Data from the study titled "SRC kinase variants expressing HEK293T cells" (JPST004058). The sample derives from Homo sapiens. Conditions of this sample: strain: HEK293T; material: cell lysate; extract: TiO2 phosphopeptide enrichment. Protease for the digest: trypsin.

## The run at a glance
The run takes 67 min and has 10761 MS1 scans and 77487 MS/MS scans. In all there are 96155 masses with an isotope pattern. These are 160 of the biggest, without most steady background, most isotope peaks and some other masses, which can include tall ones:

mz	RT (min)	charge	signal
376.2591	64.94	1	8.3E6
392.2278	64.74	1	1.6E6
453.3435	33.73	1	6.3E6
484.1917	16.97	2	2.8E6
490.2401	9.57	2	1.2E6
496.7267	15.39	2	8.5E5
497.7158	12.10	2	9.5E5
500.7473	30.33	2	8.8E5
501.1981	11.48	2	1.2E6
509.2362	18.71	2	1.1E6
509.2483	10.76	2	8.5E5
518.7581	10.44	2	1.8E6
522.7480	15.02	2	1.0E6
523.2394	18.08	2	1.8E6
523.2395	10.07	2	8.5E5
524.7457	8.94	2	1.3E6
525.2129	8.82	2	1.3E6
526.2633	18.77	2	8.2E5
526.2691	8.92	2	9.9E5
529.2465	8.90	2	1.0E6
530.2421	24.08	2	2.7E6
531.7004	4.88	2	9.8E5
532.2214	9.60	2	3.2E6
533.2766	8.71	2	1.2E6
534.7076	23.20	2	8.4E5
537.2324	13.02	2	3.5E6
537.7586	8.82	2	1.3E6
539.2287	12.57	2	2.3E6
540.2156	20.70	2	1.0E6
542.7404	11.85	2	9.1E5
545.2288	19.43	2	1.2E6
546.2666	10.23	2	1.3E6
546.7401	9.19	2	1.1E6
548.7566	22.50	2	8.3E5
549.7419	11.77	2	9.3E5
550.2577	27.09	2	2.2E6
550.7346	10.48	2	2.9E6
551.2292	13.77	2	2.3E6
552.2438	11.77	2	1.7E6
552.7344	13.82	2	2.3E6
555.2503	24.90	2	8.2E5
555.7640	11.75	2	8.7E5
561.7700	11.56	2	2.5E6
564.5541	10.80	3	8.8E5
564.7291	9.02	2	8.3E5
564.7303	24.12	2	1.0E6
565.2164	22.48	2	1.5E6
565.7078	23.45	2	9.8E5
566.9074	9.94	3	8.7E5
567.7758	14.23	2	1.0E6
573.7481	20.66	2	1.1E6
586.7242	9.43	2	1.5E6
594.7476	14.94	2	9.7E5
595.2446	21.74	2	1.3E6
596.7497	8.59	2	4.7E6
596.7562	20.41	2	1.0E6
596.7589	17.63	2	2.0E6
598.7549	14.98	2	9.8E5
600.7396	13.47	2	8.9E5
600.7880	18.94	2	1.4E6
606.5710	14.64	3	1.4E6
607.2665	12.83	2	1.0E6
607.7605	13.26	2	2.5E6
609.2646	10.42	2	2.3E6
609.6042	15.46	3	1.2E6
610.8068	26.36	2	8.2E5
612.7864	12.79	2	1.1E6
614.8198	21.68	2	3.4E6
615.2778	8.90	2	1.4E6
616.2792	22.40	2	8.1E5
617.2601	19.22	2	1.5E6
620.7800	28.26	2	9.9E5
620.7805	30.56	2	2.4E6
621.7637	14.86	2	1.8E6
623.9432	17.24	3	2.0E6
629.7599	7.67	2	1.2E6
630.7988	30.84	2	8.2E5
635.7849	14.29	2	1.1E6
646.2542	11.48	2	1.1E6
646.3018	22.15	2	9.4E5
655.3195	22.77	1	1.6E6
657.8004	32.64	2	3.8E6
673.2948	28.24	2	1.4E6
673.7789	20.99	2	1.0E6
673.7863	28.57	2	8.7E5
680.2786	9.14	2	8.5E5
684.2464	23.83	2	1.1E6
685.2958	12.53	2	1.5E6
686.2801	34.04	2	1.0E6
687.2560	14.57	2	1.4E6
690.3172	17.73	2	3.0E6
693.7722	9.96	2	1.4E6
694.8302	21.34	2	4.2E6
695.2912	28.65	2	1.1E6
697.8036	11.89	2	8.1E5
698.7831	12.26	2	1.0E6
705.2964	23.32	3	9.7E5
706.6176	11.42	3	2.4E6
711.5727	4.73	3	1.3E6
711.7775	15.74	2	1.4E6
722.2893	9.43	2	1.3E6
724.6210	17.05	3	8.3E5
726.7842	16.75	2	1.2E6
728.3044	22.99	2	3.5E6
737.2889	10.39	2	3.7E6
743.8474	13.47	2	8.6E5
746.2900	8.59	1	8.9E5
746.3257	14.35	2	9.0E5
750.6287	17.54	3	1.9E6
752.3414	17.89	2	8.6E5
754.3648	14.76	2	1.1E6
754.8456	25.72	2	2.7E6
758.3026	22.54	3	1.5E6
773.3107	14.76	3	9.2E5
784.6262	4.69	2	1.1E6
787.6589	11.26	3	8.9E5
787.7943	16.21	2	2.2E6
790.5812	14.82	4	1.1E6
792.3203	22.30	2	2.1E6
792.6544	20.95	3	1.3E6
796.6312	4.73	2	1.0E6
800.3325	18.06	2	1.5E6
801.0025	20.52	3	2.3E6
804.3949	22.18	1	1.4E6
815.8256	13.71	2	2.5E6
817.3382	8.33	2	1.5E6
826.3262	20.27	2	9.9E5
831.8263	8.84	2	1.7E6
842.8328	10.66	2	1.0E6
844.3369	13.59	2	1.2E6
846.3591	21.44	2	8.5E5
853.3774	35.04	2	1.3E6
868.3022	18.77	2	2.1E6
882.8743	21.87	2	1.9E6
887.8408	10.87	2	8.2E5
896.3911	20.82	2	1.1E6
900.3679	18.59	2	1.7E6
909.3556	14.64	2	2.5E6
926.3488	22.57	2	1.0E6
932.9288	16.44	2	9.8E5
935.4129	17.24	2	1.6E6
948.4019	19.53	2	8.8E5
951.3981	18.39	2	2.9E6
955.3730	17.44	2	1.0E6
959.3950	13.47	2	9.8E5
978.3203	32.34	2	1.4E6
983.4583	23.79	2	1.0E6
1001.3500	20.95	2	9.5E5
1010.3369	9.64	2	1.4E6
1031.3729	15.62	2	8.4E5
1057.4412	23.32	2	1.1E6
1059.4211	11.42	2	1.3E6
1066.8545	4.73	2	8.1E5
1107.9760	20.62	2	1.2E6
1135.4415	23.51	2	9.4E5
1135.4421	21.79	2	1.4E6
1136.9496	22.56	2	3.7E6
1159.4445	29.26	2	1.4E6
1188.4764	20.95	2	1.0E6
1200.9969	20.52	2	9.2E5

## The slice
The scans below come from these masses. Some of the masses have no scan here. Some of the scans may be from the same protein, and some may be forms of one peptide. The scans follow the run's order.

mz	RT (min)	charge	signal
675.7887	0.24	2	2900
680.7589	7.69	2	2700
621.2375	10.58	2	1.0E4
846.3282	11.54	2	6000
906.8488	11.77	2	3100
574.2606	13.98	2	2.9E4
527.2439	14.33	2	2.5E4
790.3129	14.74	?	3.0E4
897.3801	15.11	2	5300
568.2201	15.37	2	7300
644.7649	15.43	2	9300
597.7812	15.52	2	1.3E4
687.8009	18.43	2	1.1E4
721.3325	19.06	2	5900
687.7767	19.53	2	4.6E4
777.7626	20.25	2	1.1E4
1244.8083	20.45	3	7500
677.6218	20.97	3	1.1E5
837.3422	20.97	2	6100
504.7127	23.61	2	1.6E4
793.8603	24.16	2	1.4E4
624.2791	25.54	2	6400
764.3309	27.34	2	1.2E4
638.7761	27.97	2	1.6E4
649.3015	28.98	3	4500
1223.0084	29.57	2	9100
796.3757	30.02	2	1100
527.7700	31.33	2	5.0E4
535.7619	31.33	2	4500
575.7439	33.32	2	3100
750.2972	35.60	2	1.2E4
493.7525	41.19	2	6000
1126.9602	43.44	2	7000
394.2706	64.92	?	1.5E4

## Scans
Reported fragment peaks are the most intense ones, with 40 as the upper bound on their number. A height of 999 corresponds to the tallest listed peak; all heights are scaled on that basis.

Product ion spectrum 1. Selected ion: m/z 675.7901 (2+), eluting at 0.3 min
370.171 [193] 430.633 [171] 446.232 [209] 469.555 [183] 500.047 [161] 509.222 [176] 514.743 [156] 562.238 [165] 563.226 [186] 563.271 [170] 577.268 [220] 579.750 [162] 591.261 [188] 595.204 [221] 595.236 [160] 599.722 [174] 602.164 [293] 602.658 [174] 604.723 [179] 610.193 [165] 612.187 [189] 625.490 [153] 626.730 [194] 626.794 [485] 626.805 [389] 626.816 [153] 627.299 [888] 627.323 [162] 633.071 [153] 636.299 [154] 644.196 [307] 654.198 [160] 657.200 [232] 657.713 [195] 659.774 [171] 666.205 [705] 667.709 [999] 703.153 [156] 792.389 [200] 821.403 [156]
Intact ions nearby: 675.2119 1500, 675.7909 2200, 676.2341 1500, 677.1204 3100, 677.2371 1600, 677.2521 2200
Best hit: VQS[Phospho]HQQASEEK
Reliability: tentative, 55%
Protein: Mitotic checkpoint serine/threonine-protein kinase BUB1 beta (BUB1B, O60566), if the peptide is right
Explained peaks: precursor-H3PO4++ (626.794), y10-H3PO4++ (577.268), y5+ (563.271)

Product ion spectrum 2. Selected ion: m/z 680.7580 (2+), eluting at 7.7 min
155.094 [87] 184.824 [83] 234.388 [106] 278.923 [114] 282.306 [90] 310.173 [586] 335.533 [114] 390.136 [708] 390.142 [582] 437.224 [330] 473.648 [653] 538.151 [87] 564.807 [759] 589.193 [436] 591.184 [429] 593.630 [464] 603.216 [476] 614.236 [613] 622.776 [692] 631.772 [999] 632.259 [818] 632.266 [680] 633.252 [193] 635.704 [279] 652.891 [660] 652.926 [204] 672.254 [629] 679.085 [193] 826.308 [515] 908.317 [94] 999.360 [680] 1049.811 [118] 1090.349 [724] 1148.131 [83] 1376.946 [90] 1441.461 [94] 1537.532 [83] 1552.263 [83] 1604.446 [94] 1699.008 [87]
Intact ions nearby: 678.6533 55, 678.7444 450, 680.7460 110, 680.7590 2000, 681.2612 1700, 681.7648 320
Best hit: RNPS[Phospho]PDHSY[Phospho]K
Reliability: confident, 99%
Protein: U2 small nuclear ribonucleoprotein auxiliary factor 35 kDa subunit-related protein 2 (ZRSR2, Q15696)
Explained peaks: precursor-H3PO4++ (631.772), b5+ (632.259), y8+ (1090.349), precursor-NH3++ (672.254), y4+ (614.236), y2+ (390.142), y6+ (826.308), b4-H3PO4+ (437.224)

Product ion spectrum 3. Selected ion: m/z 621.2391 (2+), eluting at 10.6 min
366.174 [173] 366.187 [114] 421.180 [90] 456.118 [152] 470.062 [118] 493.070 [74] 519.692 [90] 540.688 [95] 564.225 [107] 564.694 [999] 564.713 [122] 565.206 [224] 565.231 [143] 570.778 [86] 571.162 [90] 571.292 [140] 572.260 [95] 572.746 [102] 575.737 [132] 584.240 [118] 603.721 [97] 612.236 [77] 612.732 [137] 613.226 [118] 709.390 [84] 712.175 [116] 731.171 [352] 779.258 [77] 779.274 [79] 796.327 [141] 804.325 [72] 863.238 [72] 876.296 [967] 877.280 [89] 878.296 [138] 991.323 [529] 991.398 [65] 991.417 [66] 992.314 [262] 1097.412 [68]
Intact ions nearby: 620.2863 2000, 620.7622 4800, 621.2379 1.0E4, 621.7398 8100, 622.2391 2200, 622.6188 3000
Best hit: IHDPY[Phospho]DC[Carbamidomethyl]NK
Reliability: confident, 99%
Protein: Mitotic checkpoint serine/threonine-protein kinase BUB1 beta (BUB1B, O60566)
Explained peaks: y8++ (564.694), y6+ (876.296), y7+ (991.323), b3+ (366.174), int(DPY[Phospho]) (456.118), precursor-NH3++ (612.732), y3+ (421.180), precursor-H2O++ (612.236), y5+ (779.258)

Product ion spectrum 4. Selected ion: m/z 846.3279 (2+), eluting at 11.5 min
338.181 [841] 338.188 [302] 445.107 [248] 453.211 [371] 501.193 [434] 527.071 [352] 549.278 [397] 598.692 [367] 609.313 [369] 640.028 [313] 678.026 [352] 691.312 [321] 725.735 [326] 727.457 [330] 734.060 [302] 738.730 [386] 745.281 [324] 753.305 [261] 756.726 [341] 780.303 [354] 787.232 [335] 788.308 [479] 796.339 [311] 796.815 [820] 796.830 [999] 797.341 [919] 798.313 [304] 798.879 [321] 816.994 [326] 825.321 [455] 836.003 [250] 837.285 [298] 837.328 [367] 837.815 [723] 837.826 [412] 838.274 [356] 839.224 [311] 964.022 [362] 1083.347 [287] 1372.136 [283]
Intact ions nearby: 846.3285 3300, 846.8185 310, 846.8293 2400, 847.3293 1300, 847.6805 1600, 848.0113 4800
Best hit: DQENHY[Phospho]TDRDYR
Reliability: leaning, 80%
Not ruled out: DQENHYT[Phospho]DRDYR (doubtful, 10%)
Localization is not certain.
Protein: Nuclear speckle splicing regulatory protein 1 (NSRP1, Q9H0G5)
Explained peaks (first sequence): precursor-H3PO4++ (797.341), y2+ (338.181), precursor-NH3++ (837.815), precursor-H2O++ iso1 (837.826), y3+ (453.211), y4+ (609.313), precursor-H2O++ (837.328), y11-NH3++ (780.303), b8+ (1083.347)

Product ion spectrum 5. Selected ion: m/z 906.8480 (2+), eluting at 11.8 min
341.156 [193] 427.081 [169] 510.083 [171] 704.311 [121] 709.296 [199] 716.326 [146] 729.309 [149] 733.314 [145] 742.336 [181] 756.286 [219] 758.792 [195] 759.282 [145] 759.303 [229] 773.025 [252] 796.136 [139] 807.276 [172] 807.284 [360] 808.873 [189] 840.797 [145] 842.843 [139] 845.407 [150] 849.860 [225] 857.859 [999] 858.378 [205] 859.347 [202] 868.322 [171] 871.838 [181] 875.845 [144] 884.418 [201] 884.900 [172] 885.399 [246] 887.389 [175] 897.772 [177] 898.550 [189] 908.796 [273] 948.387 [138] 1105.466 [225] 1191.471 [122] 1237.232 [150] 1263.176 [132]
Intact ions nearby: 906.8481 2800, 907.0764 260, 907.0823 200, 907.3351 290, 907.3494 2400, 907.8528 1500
Best hit: none found

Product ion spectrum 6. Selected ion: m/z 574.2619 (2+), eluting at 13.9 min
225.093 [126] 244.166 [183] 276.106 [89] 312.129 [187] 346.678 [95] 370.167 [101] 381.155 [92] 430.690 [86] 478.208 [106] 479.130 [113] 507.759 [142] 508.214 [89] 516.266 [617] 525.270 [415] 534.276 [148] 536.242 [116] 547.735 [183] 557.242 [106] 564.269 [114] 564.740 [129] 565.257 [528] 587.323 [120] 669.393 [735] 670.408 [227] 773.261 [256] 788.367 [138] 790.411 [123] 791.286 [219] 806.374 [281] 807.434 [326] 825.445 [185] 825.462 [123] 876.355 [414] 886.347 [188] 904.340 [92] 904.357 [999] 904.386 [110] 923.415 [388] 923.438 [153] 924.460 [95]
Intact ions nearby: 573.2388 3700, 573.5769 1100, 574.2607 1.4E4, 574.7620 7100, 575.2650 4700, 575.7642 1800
Best hit: SHSS[Phospho]PSQIPK
Reliability: fairly confident, 95%
Protein: Inactive tyrosine-protein kinase PEAK1 (PEAK1, Q9H792)
Explained peaks: b8+ (904.357), y6+ (669.393), precursor-H2O++ (565.257), precursor-H3PO4++ (525.270), y8+ (923.415), b8-H3PO4+ (806.374), b7-H2O+ (773.261), b8-H2O+ (886.347), b3+ (312.129), y8-H3PO4+ (825.445), y2+ (244.166), b4+ (479.130), b5-H3PO4+ (478.208), b4-H3PO4+ (381.155)

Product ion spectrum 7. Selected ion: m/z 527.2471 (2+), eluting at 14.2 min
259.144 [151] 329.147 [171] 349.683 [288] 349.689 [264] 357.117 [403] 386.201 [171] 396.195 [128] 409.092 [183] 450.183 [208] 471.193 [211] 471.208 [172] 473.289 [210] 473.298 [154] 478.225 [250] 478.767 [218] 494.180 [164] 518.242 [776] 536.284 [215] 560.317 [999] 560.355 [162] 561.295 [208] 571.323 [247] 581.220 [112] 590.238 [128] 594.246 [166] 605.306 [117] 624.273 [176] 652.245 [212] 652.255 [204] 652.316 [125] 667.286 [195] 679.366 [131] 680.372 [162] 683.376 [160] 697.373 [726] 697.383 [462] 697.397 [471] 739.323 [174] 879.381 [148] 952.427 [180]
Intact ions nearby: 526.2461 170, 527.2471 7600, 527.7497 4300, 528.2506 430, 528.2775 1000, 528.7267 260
Best hit: LY[Phospho]HSALNR
Reliability: confident, 99%
Protein: Cilia- and flagella-associated protein 97 (CFAP97, Q9P2B7)
Explained peaks: y5+ (560.317), precursor-H2O++ (518.242), y6+ (697.373), b2+ (357.117), b5+ (652.245), y4+ (473.289), b3+ (494.180), b7+ (879.381), y6-H2O+ (679.366), b4+ (581.220)

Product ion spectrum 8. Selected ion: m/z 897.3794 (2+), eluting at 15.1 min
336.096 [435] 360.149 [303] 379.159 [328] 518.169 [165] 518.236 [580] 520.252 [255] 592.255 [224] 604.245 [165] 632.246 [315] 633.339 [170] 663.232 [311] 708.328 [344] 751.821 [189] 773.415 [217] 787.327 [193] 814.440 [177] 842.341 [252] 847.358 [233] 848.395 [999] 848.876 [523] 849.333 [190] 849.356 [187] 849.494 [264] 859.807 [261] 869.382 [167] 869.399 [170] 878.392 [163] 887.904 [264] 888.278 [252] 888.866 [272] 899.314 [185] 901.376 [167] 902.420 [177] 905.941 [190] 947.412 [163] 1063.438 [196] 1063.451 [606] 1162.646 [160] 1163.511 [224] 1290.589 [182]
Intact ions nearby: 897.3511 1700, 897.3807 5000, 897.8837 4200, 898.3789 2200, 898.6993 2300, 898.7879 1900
Best hit: PAS[Phospho]PAQVQSSQDGGC[Carbamidomethyl]PK
Reliability: leaning, 65%
Protein: RNA exonuclease 1 homolog (REXO1, Q8N1G1), if the peptide is right
Explained peaks: precursor-H3PO4++ (848.395), y10+ (1063.451), y5+ (518.236), b3+ (336.096), b6+ (632.246), precursor-NH3++ (888.866), b8-NH3+ (842.341), y12+ (1290.589), b7-H3PO4+ (633.339)

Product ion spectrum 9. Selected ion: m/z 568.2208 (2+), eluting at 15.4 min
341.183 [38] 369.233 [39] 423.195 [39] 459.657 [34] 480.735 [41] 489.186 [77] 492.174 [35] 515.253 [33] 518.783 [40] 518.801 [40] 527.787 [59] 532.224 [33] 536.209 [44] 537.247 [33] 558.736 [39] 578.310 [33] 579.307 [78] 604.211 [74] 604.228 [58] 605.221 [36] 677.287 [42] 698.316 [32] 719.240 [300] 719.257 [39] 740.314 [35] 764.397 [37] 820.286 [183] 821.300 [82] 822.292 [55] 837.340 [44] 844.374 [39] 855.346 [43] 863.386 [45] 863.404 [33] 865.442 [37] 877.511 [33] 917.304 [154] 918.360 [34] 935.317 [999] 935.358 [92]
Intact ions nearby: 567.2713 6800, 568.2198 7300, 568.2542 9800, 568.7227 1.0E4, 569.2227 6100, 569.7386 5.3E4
Best hit: SIDTDDY[Phospho]AR
Reliability: confident, 99%
Protein: E3 ubiquitin-protein ligase HERC2 (HERC2, O95714)
Explained peaks: y7+ (935.317), y5+ (719.240), y6+ (820.286), y7-H2O+ (917.304), y3+ (489.186), y4+ (604.211), b5+ (532.224)

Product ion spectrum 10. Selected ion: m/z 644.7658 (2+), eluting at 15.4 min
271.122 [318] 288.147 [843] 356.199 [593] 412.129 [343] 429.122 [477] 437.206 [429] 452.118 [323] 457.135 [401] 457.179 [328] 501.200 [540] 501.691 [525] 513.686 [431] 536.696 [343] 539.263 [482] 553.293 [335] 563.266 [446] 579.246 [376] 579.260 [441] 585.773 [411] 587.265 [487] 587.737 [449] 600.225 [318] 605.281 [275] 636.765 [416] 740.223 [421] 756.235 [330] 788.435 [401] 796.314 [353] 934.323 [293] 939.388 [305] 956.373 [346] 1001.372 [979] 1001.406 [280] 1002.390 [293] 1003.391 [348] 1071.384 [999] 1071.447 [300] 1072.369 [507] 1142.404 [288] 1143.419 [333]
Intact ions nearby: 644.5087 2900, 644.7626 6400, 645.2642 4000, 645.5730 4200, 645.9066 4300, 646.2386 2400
Best hit: MRPPAY[Phospho]C[Carbamidomethyl]DAK
Reliability: confident, 99%
Protein: Annexin A6 (ANXA6, P08133)
Explained peaks: b8+ (1071.384), y8+ (1001.372), b2+ (288.147), y8++ (501.200), y9++ (579.246), b6+ (796.314), int(PAY[Phospho]) (412.129), b5+ (553.293), b2-NH3+ (271.122), b9+ (1142.404)

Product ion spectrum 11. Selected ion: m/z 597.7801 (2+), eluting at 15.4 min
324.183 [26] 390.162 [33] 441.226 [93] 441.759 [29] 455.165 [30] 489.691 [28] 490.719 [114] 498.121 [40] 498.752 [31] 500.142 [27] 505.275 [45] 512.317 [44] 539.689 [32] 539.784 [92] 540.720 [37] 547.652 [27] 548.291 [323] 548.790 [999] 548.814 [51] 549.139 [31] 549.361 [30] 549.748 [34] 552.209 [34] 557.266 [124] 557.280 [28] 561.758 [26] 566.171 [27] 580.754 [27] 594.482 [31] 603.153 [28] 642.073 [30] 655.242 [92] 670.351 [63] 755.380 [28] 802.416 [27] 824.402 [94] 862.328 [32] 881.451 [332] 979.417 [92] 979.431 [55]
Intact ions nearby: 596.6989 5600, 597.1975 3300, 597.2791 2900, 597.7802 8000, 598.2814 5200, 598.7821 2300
Best hit: SKPNLPSES[Phospho]R
Reliability: tentative, 45%
Not ruled out: SKPNLPS[Phospho]ESR (tentative, 45%)
Localization is not certain.
Protein: Serine/arginine-rich splicing factor 4 (SRSF4, Q08170)
Explained peaks (first sequence): precursor-H3PO4++ (548.790), y8-H3PO4+ (881.451), y5-H3PO4+ (557.266), y8-H3PO4++ (441.226), y5+ (655.242), y6-H3PO4+ (670.351), y8+ (979.431), y9-H3PO4++ (505.275)

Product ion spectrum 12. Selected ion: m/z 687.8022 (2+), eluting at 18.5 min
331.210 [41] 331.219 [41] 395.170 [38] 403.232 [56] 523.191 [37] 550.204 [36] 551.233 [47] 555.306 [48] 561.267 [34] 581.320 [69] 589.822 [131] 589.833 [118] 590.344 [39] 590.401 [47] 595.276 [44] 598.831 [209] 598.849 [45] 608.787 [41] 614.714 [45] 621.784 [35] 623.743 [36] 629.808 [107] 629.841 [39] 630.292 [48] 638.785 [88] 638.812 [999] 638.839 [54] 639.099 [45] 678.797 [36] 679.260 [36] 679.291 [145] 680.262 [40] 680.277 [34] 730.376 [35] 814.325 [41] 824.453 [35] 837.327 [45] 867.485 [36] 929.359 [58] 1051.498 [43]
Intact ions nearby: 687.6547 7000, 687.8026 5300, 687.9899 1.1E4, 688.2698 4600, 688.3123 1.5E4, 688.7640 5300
Best hit: [Acetyl]-FSWLGT[Phospho]DDRR
Reliability: leaning, 70%
Not ruled out: [Acetyl]-FS[Phospho]WLGTDDRR (doubtful, 10%)
Localization is not certain.
Protein: EH domain-containing protein 3 (EHD3, Q9NZN3), if the peptide is right
Explained peaks (first sequence): precursor-H3PO4++ (638.812), precursor-NH3++ (679.291), b7+ (929.359), b6+ (814.325), y2+ (331.219), precursor-H2O++ (678.797), y4+ (561.267)

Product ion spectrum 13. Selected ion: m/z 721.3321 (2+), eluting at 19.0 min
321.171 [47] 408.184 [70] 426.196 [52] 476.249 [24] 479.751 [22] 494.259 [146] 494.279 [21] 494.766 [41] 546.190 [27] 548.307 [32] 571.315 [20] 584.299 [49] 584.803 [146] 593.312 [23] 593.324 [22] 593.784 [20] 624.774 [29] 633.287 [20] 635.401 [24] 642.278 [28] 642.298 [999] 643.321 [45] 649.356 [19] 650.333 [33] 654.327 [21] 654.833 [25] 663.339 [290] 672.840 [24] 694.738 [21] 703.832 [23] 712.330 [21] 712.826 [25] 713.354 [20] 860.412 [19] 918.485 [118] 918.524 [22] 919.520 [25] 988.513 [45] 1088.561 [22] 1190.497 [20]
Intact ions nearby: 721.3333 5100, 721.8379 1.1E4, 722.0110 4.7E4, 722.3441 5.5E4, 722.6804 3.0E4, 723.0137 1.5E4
Best hit: SAPTS[Phospho]PTATNISSK
Reliability: confident, 98%
Protein: Inactive tyrosine-protein kinase PEAK1 (PEAK1, Q9H792)
Explained peaks: y12++ (642.298), y10-H3PO4++ (494.259), y9+ (918.485), b5-H3PO4+ (426.196), y3+ (321.171), y5+ (548.307), precursor-NH3++ (712.826), y12-H3PO4++ (593.312), y11-H3PO4+ (1088.561), precursor-H2O++ (712.330), y12-H2O++ (633.287), b12-H2O+ (1190.497), y6+ (649.356)

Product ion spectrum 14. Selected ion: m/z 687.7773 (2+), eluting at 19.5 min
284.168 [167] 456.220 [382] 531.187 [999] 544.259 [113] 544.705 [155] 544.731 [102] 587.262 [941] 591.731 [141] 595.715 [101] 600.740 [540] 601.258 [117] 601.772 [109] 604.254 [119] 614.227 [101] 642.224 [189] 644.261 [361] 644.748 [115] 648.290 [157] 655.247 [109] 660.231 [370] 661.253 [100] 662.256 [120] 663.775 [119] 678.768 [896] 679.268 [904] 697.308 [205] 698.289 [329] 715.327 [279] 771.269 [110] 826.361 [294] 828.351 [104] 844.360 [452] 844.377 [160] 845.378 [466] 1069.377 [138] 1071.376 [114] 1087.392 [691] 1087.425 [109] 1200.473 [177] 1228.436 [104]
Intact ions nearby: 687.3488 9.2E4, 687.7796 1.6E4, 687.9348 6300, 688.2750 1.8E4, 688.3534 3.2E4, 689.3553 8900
Best hit: SSLY[Phospho]EQMGDHK
Reliability: confident, 99%
Protein: General transcription factor 3C polypeptide 3 (GTF3C3, Q9Y5Q9)
Explained peaks: b4+ (531.187), y5+ (587.262), precursor-NH3++ (679.268), precursor-H2O++ (678.768), y8+ (1087.392), y9++ (600.740), y7+ (844.360), y4+ (456.220), b5+ (660.231), y10++ (644.261), y6-NH3+ (698.289), y7-H2O+ (826.361), y6+ (715.327), y6-H2O+ (697.308), b5-H2O+ (642.224), y9+ (1200.473), y2+ (284.168), y9-H2O++ (591.731), y8-H2O+ (1069.377), b6-NH3+ (771.269), b10+ (1228.436), int(LY[Phospho]EQ) (614.227)

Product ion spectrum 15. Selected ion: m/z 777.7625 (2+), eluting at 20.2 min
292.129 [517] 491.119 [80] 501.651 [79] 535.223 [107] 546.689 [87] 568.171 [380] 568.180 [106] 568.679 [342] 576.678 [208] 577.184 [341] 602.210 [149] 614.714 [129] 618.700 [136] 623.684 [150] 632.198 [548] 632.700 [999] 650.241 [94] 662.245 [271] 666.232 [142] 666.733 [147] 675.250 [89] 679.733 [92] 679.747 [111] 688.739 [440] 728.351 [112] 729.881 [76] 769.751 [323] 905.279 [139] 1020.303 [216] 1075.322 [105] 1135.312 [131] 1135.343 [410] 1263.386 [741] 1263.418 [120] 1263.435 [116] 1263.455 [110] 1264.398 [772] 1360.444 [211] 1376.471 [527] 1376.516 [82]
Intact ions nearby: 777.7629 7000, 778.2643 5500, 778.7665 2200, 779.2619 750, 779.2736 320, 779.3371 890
Best hit: GMKDDDY[Phospho]DDQLC[Carbamidomethyl]
Reliability: confident, 99%
Protein: Beta-arrestin-2 (ARRB2, P32121)
Explained peaks: b10+ (1263.386), b10++ (632.198), b11+ (1376.471), y2+ (292.129), b11++ (688.739), b9+ (1135.343), b9++ (568.171), b6+ (662.245), b8+ (1020.303), b10-NH3++ (623.684), b7+ (905.279), y4+ (535.223), y5+ (650.241), b11-H2O++ (679.733), b8-H2O++ (501.651)

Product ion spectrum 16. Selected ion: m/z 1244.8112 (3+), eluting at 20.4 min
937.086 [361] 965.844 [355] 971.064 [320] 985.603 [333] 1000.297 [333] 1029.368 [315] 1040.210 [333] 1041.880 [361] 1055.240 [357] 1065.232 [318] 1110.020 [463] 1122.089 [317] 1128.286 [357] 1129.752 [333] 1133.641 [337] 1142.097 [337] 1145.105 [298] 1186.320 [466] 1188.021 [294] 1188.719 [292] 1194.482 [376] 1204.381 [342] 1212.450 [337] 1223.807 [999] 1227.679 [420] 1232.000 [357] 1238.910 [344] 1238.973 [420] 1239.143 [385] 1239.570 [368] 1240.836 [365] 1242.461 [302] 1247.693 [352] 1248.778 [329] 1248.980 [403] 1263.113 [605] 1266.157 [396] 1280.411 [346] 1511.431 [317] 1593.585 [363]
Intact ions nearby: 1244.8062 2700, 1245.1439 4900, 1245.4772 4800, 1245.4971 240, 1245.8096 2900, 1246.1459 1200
Best hit: no peptide assigned

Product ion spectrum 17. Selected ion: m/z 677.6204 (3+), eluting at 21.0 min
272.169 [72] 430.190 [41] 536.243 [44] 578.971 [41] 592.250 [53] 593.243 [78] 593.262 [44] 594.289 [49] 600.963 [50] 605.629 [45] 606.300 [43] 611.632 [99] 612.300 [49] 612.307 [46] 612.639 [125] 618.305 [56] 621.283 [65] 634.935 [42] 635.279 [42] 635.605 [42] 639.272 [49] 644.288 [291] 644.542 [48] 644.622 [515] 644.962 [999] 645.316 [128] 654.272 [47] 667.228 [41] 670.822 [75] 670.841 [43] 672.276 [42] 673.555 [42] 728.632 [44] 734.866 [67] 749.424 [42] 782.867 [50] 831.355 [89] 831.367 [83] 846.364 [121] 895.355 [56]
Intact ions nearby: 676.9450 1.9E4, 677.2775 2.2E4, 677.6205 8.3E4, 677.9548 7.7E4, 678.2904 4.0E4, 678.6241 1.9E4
Best hit: AGLGS[Phospho]PERPPKTS[Phospho]PGS[Phospho]PR
Reliability: tentative, 55%
Not ruled out: AGLGS[Phospho]PERPPKT[Phospho]SPGS[Phospho]PR (doubtful, 10%); AGLGSPERPPKT[Phospho]S[Phospho]PGS[Phospho]PR (doubtful, 5%)
Localization is not certain.
Protein: Coiled-coil domain-containing protein 86 (CCDC86, Q9H6F5), if the peptide is right
Explained peaks (first sequence): precursor-H3PO4+++ (644.962), y15-H3PO4++ (846.364), b8-NH3+ (831.355), y5+ (593.243), b13-H3PO4++ (670.822), y2+ (272.169), y15++ (895.355), y10++ (592.250), b7-H3PO4+ (594.289), y16+++ (634.935)

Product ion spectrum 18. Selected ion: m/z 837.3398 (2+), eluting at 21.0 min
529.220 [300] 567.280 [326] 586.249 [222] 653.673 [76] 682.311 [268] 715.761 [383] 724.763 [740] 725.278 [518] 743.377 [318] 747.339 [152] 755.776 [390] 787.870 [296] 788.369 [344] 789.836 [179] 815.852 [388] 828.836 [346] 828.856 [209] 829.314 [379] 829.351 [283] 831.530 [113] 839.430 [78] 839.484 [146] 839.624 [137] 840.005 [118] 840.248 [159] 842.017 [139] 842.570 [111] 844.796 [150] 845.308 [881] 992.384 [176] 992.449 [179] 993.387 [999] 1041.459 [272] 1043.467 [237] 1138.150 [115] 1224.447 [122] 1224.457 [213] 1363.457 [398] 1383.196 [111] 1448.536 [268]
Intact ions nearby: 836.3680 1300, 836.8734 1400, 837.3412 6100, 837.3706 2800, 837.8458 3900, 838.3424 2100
Best hit: PKPEDDFPDNY[Phospho]EK
Reliability: leaning, 80%
Protein: Serine/threonine-protein phosphatase 4 regulatory subunit 3B (PPP4R3B, Q5MIZ7), if the peptide is right
Explained peaks: y6+ (845.308), y11++ (724.763), b12-NH3++ (755.776), y11-H2O++ (715.761), precursor-NH3++ (828.836), b5+ (567.280), b9+ (1041.459), b6+ (682.311), y11+ (1448.536), y7+ (992.384)

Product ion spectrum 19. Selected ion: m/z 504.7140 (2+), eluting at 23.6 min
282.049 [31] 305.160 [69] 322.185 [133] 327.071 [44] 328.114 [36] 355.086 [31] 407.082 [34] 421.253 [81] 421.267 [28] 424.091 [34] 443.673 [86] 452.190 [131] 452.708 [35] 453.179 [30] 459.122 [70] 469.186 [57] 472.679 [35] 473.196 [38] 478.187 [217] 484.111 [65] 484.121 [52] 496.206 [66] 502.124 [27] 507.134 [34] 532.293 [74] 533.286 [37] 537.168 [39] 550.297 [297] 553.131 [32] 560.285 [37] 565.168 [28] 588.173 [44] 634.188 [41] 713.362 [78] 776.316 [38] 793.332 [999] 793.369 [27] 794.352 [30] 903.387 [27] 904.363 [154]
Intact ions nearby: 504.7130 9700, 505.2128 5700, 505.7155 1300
Best hit: SQY[Phospho]EVFR
Reliability: confident, 98%
Protein: AP-1 complex-associated regulatory protein (AP1AR, Q63HQ0)
Explained peaks: y5+ (793.332), y4+ (550.297), y6-NH3+ (904.363), y2+ (322.185), y6-H2O++ (452.190), y3+ (421.253), y4-H2O+ (532.293), b3+ (459.122), y2-NH3+ (305.160), precursor-NH3++ (496.206), b4+ (588.173), y5-NH3+ (776.316), y6-H2O+ (903.387)

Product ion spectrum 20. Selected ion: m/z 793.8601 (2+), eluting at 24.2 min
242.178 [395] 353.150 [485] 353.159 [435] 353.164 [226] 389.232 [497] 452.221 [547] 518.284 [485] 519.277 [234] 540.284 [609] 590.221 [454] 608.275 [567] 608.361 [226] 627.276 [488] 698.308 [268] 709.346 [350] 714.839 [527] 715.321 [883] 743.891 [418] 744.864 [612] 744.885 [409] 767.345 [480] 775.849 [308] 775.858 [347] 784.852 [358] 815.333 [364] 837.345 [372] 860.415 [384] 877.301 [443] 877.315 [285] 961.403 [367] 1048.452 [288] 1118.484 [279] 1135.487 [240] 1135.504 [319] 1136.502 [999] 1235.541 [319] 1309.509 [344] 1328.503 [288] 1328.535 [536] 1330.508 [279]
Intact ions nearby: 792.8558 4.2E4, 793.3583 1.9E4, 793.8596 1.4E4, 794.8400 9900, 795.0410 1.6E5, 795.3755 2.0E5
Best hit: GTGHVSSTY[Phospho]VEELK
Reliability: leaning, 75%
Not ruled out: GTGHVSS[Phospho]TYVEELK (doubtful, 5%)
Localization is not certain.
Protein: Serine/threonine-protein phosphatase 4 regulatory subunit 3B (PPP4R3B, Q5MIZ7)
Explained peaks (first sequence): precursor-H3PO4++ (744.864), b7-H2O+ (608.275), b5+ (452.221), y3+ (389.232), y4+ (518.284), b4+ (353.159), precursor-H2O++ (784.852), b12-H2O+ (1309.509), y8+ (1048.452), y9-NH3+ (1118.484), y9+ (1135.487)

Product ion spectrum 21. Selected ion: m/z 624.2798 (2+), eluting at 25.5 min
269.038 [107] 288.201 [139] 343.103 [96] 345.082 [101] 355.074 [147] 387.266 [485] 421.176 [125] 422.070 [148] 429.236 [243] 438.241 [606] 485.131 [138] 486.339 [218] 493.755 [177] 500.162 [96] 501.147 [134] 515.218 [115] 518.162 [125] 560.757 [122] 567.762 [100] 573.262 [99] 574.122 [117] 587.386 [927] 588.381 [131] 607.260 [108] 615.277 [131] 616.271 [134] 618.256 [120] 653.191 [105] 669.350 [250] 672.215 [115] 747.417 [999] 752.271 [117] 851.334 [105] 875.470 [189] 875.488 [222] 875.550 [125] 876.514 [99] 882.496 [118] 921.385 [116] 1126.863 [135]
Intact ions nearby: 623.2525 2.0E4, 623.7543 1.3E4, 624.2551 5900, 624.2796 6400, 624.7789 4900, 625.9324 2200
Best hit: Y[Phospho]EQC[Carbamidomethyl]TVVLR
Reliability: confident, 99%
Protein: Protein adenylyltransferase SelO, mitochondrial (SELENOO, Q9BVL4)
Explained peaks: y6+ (747.417), y5+ (587.386), y7++ (438.241), y3+ (387.266), y7-H2O++ (429.236), y4+ (486.339), y7+ (875.470), y8-H2O++ (493.755), b2-H2O+ (355.074), y2+ (288.201), b3+ (501.147), precursor-H2O++ (615.277), a2+ (345.082)

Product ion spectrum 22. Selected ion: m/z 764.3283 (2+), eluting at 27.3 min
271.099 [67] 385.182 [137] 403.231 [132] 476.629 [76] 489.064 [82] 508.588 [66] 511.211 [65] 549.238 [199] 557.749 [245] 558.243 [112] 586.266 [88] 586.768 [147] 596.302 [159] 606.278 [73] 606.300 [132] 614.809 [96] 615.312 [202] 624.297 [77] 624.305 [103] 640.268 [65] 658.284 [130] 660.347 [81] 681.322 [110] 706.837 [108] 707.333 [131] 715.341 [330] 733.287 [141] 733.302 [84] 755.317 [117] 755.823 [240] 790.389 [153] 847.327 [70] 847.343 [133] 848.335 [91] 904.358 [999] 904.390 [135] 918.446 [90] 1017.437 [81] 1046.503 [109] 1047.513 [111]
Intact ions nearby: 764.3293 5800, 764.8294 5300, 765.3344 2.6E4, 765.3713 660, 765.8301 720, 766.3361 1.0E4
Best hit: [Gln->pyro-Glu]-QTGSGPLGNSY[Phospho]VER
Reliability: confident, 98%
Protein: Death domain-associated protein 6 (DAXX, Q9UER7)
Explained peaks: y7+ (904.358), precursor-H3PO4++ (715.341), y9++ (557.749), precursor-NH3++ (755.823), y9-NH3++ (549.238), a7+ (596.302), y5+ (733.287), y3+ (403.231), y12++ (658.284), precursor-H2O++ (755.317), b8+ (681.322), y10++ (586.266), y8+ (1017.437), b7+ (624.297), b7-H2O+ (606.278), y6+ (847.327), b6+ (511.211)

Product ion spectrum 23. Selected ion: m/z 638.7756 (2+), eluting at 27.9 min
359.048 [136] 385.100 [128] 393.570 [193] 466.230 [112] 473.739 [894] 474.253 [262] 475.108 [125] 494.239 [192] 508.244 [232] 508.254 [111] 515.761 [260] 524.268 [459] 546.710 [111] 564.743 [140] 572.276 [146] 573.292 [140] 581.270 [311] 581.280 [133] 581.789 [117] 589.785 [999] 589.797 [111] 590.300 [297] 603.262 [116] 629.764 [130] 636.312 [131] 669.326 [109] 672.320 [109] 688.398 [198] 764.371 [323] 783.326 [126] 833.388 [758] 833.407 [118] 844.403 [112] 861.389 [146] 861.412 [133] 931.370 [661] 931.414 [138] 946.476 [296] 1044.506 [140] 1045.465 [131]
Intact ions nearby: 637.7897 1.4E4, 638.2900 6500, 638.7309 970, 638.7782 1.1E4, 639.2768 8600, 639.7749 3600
Best hit: MTIS[Phospho]QQEFGR
Reliability: confident, 99%
Protein: 26S proteasome non-ATPase regulatory subunit 4 (PSMD4, P55036)
Explained peaks: precursor-H3PO4++ (589.785), y8-H3PO4++ (473.739), y7-H3PO4+ (833.388), y7+ (931.370), y9-H3PO4++ (524.268), y6+ (764.371), y8-H3PO4+ (946.476), y9-NH3++ (564.743), y5+ (636.312), precursor-H2O++ (629.764), y4+ (508.254)

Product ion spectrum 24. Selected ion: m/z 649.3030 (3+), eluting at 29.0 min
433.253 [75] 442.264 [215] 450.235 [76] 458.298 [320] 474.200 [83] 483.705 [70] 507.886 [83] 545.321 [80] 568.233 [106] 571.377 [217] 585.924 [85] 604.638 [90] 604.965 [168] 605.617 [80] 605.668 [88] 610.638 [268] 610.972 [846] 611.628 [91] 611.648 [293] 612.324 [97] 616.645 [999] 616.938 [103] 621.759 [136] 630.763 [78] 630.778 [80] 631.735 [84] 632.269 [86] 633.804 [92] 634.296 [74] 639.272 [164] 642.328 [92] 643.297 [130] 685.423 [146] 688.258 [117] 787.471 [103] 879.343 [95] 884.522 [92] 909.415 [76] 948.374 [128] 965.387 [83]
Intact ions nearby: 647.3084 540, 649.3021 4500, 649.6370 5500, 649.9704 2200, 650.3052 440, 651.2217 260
Best hit: QEGHLDSES[Phospho]PTNIPLTK
Reliability: leaning, 80%
Not ruled out: QEGHLDS[Phospho]ESPTNIPLTK (doubtful, 5%)
Localization is not certain.
Protein: Pleckstrin homology domain-containing family G member 2 (PLEKHG2, Q9H7P9)
Explained peaks (first sequence): precursor-H3PO4+++ (616.645), y4+ (458.298), y5+ (571.377), y8++ (442.264), b12-H3PO4++ (639.272), y6+ (685.423), precursor-H2O+++ (643.297), b12++ (688.258), b8-NH3+ (879.343), y11++ (633.804), y12-H3PO4++ (642.328), b9-H3PO4+ (965.387), y16++ (909.415), y8-H2O++ (433.253)

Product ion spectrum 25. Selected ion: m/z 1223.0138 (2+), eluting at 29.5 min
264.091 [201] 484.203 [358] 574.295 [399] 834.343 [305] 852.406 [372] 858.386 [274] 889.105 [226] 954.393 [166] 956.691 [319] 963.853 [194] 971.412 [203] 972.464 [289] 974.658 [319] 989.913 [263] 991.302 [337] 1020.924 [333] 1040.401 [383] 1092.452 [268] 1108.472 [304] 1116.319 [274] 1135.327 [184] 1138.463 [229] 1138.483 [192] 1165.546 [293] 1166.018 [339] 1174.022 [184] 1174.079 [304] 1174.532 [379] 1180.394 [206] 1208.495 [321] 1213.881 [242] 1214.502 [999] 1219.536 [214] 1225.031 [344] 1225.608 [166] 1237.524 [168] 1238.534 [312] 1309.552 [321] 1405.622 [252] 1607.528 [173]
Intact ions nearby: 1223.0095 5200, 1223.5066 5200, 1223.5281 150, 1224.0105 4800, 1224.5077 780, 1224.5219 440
Best hit: ETSSPGTDDVFTPAPSDS[Phospho]PSSQR
Reliability: tentative, 55%
Not ruled out: ETSSPGTDDVFTPAPS[Phospho]DSPSSQR (doubtful, 5%)
Localization is not certain.
Protein: Sodium/hydrogen exchanger 1 (SLC9A1, P19634), if the peptide is right
Explained peaks (first sequence): precursor-NH3++ (1214.502), y5+ (574.295), y9+ (1040.401), precursor-H3PO4++ iso1 (1174.532), b5-H2O+ (484.203), y19++ (1020.924), y11+ (1208.495), y12+ (1309.552), b14+ (1405.622), b12-H2O+ (1219.536), b10-H2O+ (971.412), precursor-H3PO4++ (1174.022), b12+ (1237.524)

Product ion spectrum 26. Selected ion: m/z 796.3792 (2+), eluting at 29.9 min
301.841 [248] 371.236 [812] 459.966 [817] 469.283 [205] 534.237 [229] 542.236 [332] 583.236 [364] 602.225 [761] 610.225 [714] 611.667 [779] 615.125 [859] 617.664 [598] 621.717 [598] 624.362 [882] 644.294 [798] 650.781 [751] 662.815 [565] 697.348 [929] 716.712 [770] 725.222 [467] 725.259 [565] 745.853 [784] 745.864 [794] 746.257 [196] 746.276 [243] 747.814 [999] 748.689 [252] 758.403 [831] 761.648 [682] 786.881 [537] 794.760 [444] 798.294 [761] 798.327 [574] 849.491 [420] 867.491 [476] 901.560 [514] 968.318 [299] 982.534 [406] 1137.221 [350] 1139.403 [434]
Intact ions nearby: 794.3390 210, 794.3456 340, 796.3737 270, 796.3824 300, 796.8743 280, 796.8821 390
Best hit: TPPY[Phospho]ADPSLQAPVR
Reliability: fairly confident, 90%
Protein: Transcription factor p65 (RELA, Q04206)
Explained peaks: y3+ (371.236), y13++ (745.853), b5+ (610.225), b6+ (725.259), y8+ (867.491), y8-H2O+ (849.491), y9+ (982.534)

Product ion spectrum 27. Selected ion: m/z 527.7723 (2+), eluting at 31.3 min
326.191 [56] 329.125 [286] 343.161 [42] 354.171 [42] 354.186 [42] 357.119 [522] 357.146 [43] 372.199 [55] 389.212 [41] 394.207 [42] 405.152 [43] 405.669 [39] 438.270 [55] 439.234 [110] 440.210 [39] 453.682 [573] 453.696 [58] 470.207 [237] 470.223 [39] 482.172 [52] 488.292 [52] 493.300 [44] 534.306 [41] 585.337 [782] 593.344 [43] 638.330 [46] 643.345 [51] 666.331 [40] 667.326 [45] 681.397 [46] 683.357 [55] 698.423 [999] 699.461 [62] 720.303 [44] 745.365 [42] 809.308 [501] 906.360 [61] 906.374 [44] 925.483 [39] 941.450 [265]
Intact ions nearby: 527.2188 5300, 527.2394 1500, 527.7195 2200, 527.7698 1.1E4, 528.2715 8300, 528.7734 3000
Best hit: LY[Phospho]LPVQNK
Reliability: confident, 99%
Protein: Cilia- and flagella-associated protein 20 (CFAP20, Q9Y6A4)
Explained peaks: y6+ (698.423), y5+ (585.337), b2+ (357.119), a2+ (329.125), y7+ (941.450), b3+ (470.207), int(PVQN) (439.234), int(LPVQ) (438.270), y4+ (488.292), a5+ (638.330), y6-NH3+ (681.397), y3+ (389.212), b5+ (666.331)

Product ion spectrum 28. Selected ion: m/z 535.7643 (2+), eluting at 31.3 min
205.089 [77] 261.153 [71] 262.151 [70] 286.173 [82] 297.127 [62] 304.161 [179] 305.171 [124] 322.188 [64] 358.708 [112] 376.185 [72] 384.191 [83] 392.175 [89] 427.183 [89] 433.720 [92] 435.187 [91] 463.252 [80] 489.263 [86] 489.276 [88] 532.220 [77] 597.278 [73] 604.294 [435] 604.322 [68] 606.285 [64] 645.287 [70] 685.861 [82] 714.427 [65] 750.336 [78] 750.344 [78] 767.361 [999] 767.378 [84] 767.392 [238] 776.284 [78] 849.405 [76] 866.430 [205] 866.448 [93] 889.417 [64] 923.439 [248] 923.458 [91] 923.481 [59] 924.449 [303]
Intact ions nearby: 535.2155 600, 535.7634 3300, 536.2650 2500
Best hit: FGVYDIDNK
Reliability: confident, 99%
Protein: Copine-3 (CPNE3, O75131)
Explained peaks: y6+ (767.361), y5+ (604.294), y8+ (923.439), y7+ (866.430), b3+ (304.161), y7++ (433.720), int(GVYD) (435.187), y4+ (489.263), y6-NH3+ (750.336), y7-NH3+ (849.405), y3+ (376.185), y2+ (261.153)

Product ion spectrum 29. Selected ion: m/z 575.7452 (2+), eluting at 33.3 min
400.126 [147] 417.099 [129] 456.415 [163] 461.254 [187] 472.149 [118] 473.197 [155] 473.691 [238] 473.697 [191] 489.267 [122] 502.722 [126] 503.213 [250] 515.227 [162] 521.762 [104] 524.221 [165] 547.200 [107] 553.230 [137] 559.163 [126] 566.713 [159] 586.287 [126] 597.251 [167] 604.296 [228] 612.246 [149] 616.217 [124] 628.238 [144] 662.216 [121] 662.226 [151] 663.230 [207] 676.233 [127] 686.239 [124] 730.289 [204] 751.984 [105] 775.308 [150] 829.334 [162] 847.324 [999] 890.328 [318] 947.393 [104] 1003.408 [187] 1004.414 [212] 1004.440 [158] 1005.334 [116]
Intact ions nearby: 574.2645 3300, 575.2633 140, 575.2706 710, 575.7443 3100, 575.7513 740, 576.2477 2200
Compared with scan 28, the neutral mass is about 79.96 Da heavier. Recurring here: scan 28's y4+ and y5+. Shifted by that mass, divided by the ion's charge: that scan's y6+ to 847.324, y7++ to 473.697, y8+ to 1003.408.
Best hit: FGVY[Phospho]DIDNK
Reliability: confident, 99%
Protein: Copine-3 (CPNE3, O75131)
Explained peaks: y6+ (847.324), b7+ (890.328), y5+ (604.296), y8+ iso1 (1004.414), y7++ (473.697), y8+ (1003.408), b5+ (662.226), b6+ (775.308), int(GVY[Phospho]) (400.126), y5-H2O+ (586.287), y4+ (489.267), int(Y[Phospho]DI) (472.149), b4+ (547.200)

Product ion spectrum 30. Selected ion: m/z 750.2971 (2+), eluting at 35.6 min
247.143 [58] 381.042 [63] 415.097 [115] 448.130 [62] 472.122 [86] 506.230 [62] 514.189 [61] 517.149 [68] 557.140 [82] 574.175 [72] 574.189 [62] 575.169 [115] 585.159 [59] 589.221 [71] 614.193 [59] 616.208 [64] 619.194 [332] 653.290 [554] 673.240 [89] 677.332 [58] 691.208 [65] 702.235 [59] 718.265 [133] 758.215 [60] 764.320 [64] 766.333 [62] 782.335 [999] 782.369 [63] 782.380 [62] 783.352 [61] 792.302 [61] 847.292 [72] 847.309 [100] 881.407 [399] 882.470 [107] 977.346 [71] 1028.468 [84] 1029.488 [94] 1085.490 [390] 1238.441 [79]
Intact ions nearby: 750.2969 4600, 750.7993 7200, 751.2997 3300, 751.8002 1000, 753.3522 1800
Best hit: NGY[Phospho]GFVEFEDSR
Reliability: confident, 99%
Protein: Serine/arginine-rich splicing factor 6 (SRSF6, Q13247)
Explained peaks: y6+ (782.335), y5+ (653.290), y7+ (881.407), y9+ (1085.490), b5+ (619.194), b6+ (718.265), b3+ (415.097), b7+ (847.309), b4+ (472.122), y8+ (1028.468), b10+ (1238.441), b8-NH3+ (977.346), y6-H2O+ (764.320), int(Y[Phospho]GF) (448.130), y4+ (506.230), int(FV) (247.143)

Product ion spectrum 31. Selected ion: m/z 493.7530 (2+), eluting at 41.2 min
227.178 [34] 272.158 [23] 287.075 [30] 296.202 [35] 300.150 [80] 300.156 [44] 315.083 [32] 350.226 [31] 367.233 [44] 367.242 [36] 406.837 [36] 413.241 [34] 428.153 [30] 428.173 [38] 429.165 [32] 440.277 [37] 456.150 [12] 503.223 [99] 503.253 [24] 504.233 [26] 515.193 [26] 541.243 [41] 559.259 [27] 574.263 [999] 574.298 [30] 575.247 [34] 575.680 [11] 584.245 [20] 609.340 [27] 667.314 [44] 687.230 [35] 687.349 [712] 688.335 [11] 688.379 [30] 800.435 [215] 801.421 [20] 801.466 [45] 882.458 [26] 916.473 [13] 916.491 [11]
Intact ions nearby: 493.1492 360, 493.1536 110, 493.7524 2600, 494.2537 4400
Best hit: ADLIAY[Phospho]LK
Reliability: confident, 98%
Protein: Cytochrome c (CYCS, P99999)
Explained peaks: y4+ (574.263), y5+ (687.349), y6+ (800.435), y3+ (503.223), b3+ (300.156), int(LIAY[Phospho]) (541.243), b4+ (413.241), a3+ (272.158)

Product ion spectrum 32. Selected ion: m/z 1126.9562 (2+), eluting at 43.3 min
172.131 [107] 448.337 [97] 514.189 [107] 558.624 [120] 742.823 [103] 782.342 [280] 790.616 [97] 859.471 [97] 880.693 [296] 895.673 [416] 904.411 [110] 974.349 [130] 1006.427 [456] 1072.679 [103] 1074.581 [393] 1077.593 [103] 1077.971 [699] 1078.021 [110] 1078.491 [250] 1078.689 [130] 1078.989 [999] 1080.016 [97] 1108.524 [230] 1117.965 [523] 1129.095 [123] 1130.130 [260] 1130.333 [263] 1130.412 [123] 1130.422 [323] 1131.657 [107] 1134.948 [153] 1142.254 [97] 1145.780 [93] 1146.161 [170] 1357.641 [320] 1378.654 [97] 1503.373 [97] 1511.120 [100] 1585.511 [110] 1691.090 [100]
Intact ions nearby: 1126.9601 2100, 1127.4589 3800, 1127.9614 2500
Best hit: no confident match

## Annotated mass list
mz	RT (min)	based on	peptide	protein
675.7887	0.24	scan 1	VQS[Phospho]HQQASEEK (uncertain)	BUB1B, if the peptide is right
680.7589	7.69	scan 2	RNPS[Phospho]PDHSY[Phospho]K	ZRSR2
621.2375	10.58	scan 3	IHDPY[Phospho]DC[Carbamidomethyl]NK	BUB1B
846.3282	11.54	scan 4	DQENHY[Phospho]TDRDYR (site uncertain)	NSRP1
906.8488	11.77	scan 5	unknown	-
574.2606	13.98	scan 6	SHSS[Phospho]PSQIPK	PEAK1
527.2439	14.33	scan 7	LY[Phospho]HSALNR	CFAP97
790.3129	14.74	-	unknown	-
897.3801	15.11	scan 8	PAS[Phospho]PAQVQSSQDGGC[Carbamidomethyl]PK (uncertain)	REXO1, if the peptide is right
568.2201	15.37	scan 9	SIDTDDY[Phospho]AR	HERC2
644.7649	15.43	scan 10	MRPPAY[Phospho]C[Carbamidomethyl]DAK	ANXA6
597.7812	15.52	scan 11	SKPNLPSES[Phospho]R (site uncertain)	SRSF4
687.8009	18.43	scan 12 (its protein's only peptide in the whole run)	[Acetyl]-FSWLGT[Phospho]DDRR (uncertain)	EHD3, if the peptide is right (rests on one peptide)
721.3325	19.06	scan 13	SAPTS[Phospho]PTATNISSK	PEAK1
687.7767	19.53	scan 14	SSLY[Phospho]EQMGDHK	GTF3C3
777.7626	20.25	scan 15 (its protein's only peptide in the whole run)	GMKDDDY[Phospho]DDQLC[Carbamidomethyl]	ARRB2 (rests on one peptide)
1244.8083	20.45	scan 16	unknown	-
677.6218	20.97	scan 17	AGLGS[Phospho]PERPPKTS[Phospho]PGS[Phospho]PR (uncertain)	CCDC86, if the peptide is right
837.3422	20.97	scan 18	PKPEDDFPDNY[Phospho]EK (uncertain)	PPP4R3B, if the peptide is right
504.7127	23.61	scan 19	SQY[Phospho]EVFR	AP1AR
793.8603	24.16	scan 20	GTGHVSSTY[Phospho]VEELK (site uncertain)	PPP4R3B
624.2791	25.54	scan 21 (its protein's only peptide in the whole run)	Y[Phospho]EQC[Carbamidomethyl]TVVLR	SELENOO (rests on one peptide)
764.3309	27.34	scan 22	[Gln->pyro-Glu]-QTGSGPLGNSY[Phospho]VER	DAXX
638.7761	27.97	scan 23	MTIS[Phospho]QQEFGR	PSMD4
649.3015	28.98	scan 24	QEGHLDSES[Phospho]PTNIPLTK (site uncertain)	PLEKHG2
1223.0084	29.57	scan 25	ETSSPGTDDVFTPAPSDS[Phospho]PSSQR (uncertain)	SLC9A1, if the peptide is right
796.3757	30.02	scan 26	TPPY[Phospho]ADPSLQAPVR	RELA
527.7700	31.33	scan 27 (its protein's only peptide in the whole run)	LY[Phospho]LPVQNK	CFAP20 (rests on one peptide)
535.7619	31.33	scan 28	FGVYDIDNK	CPNE3
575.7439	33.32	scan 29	FGVY[Phospho]DIDNK	CPNE3
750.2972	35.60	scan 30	NGY[Phospho]GFVEFEDSR	SRSF6
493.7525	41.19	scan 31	ADLIAY[Phospho]LK	CYCS
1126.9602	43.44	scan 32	unknown	-
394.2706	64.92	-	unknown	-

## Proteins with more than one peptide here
- Scans 6 and 13: 2 peptides of Inactive tyrosine-protein kinase PEAK1 (PEAK1, Q9H792). These scans cover residues 568-581 and 1033-1042 of its 1746 residues.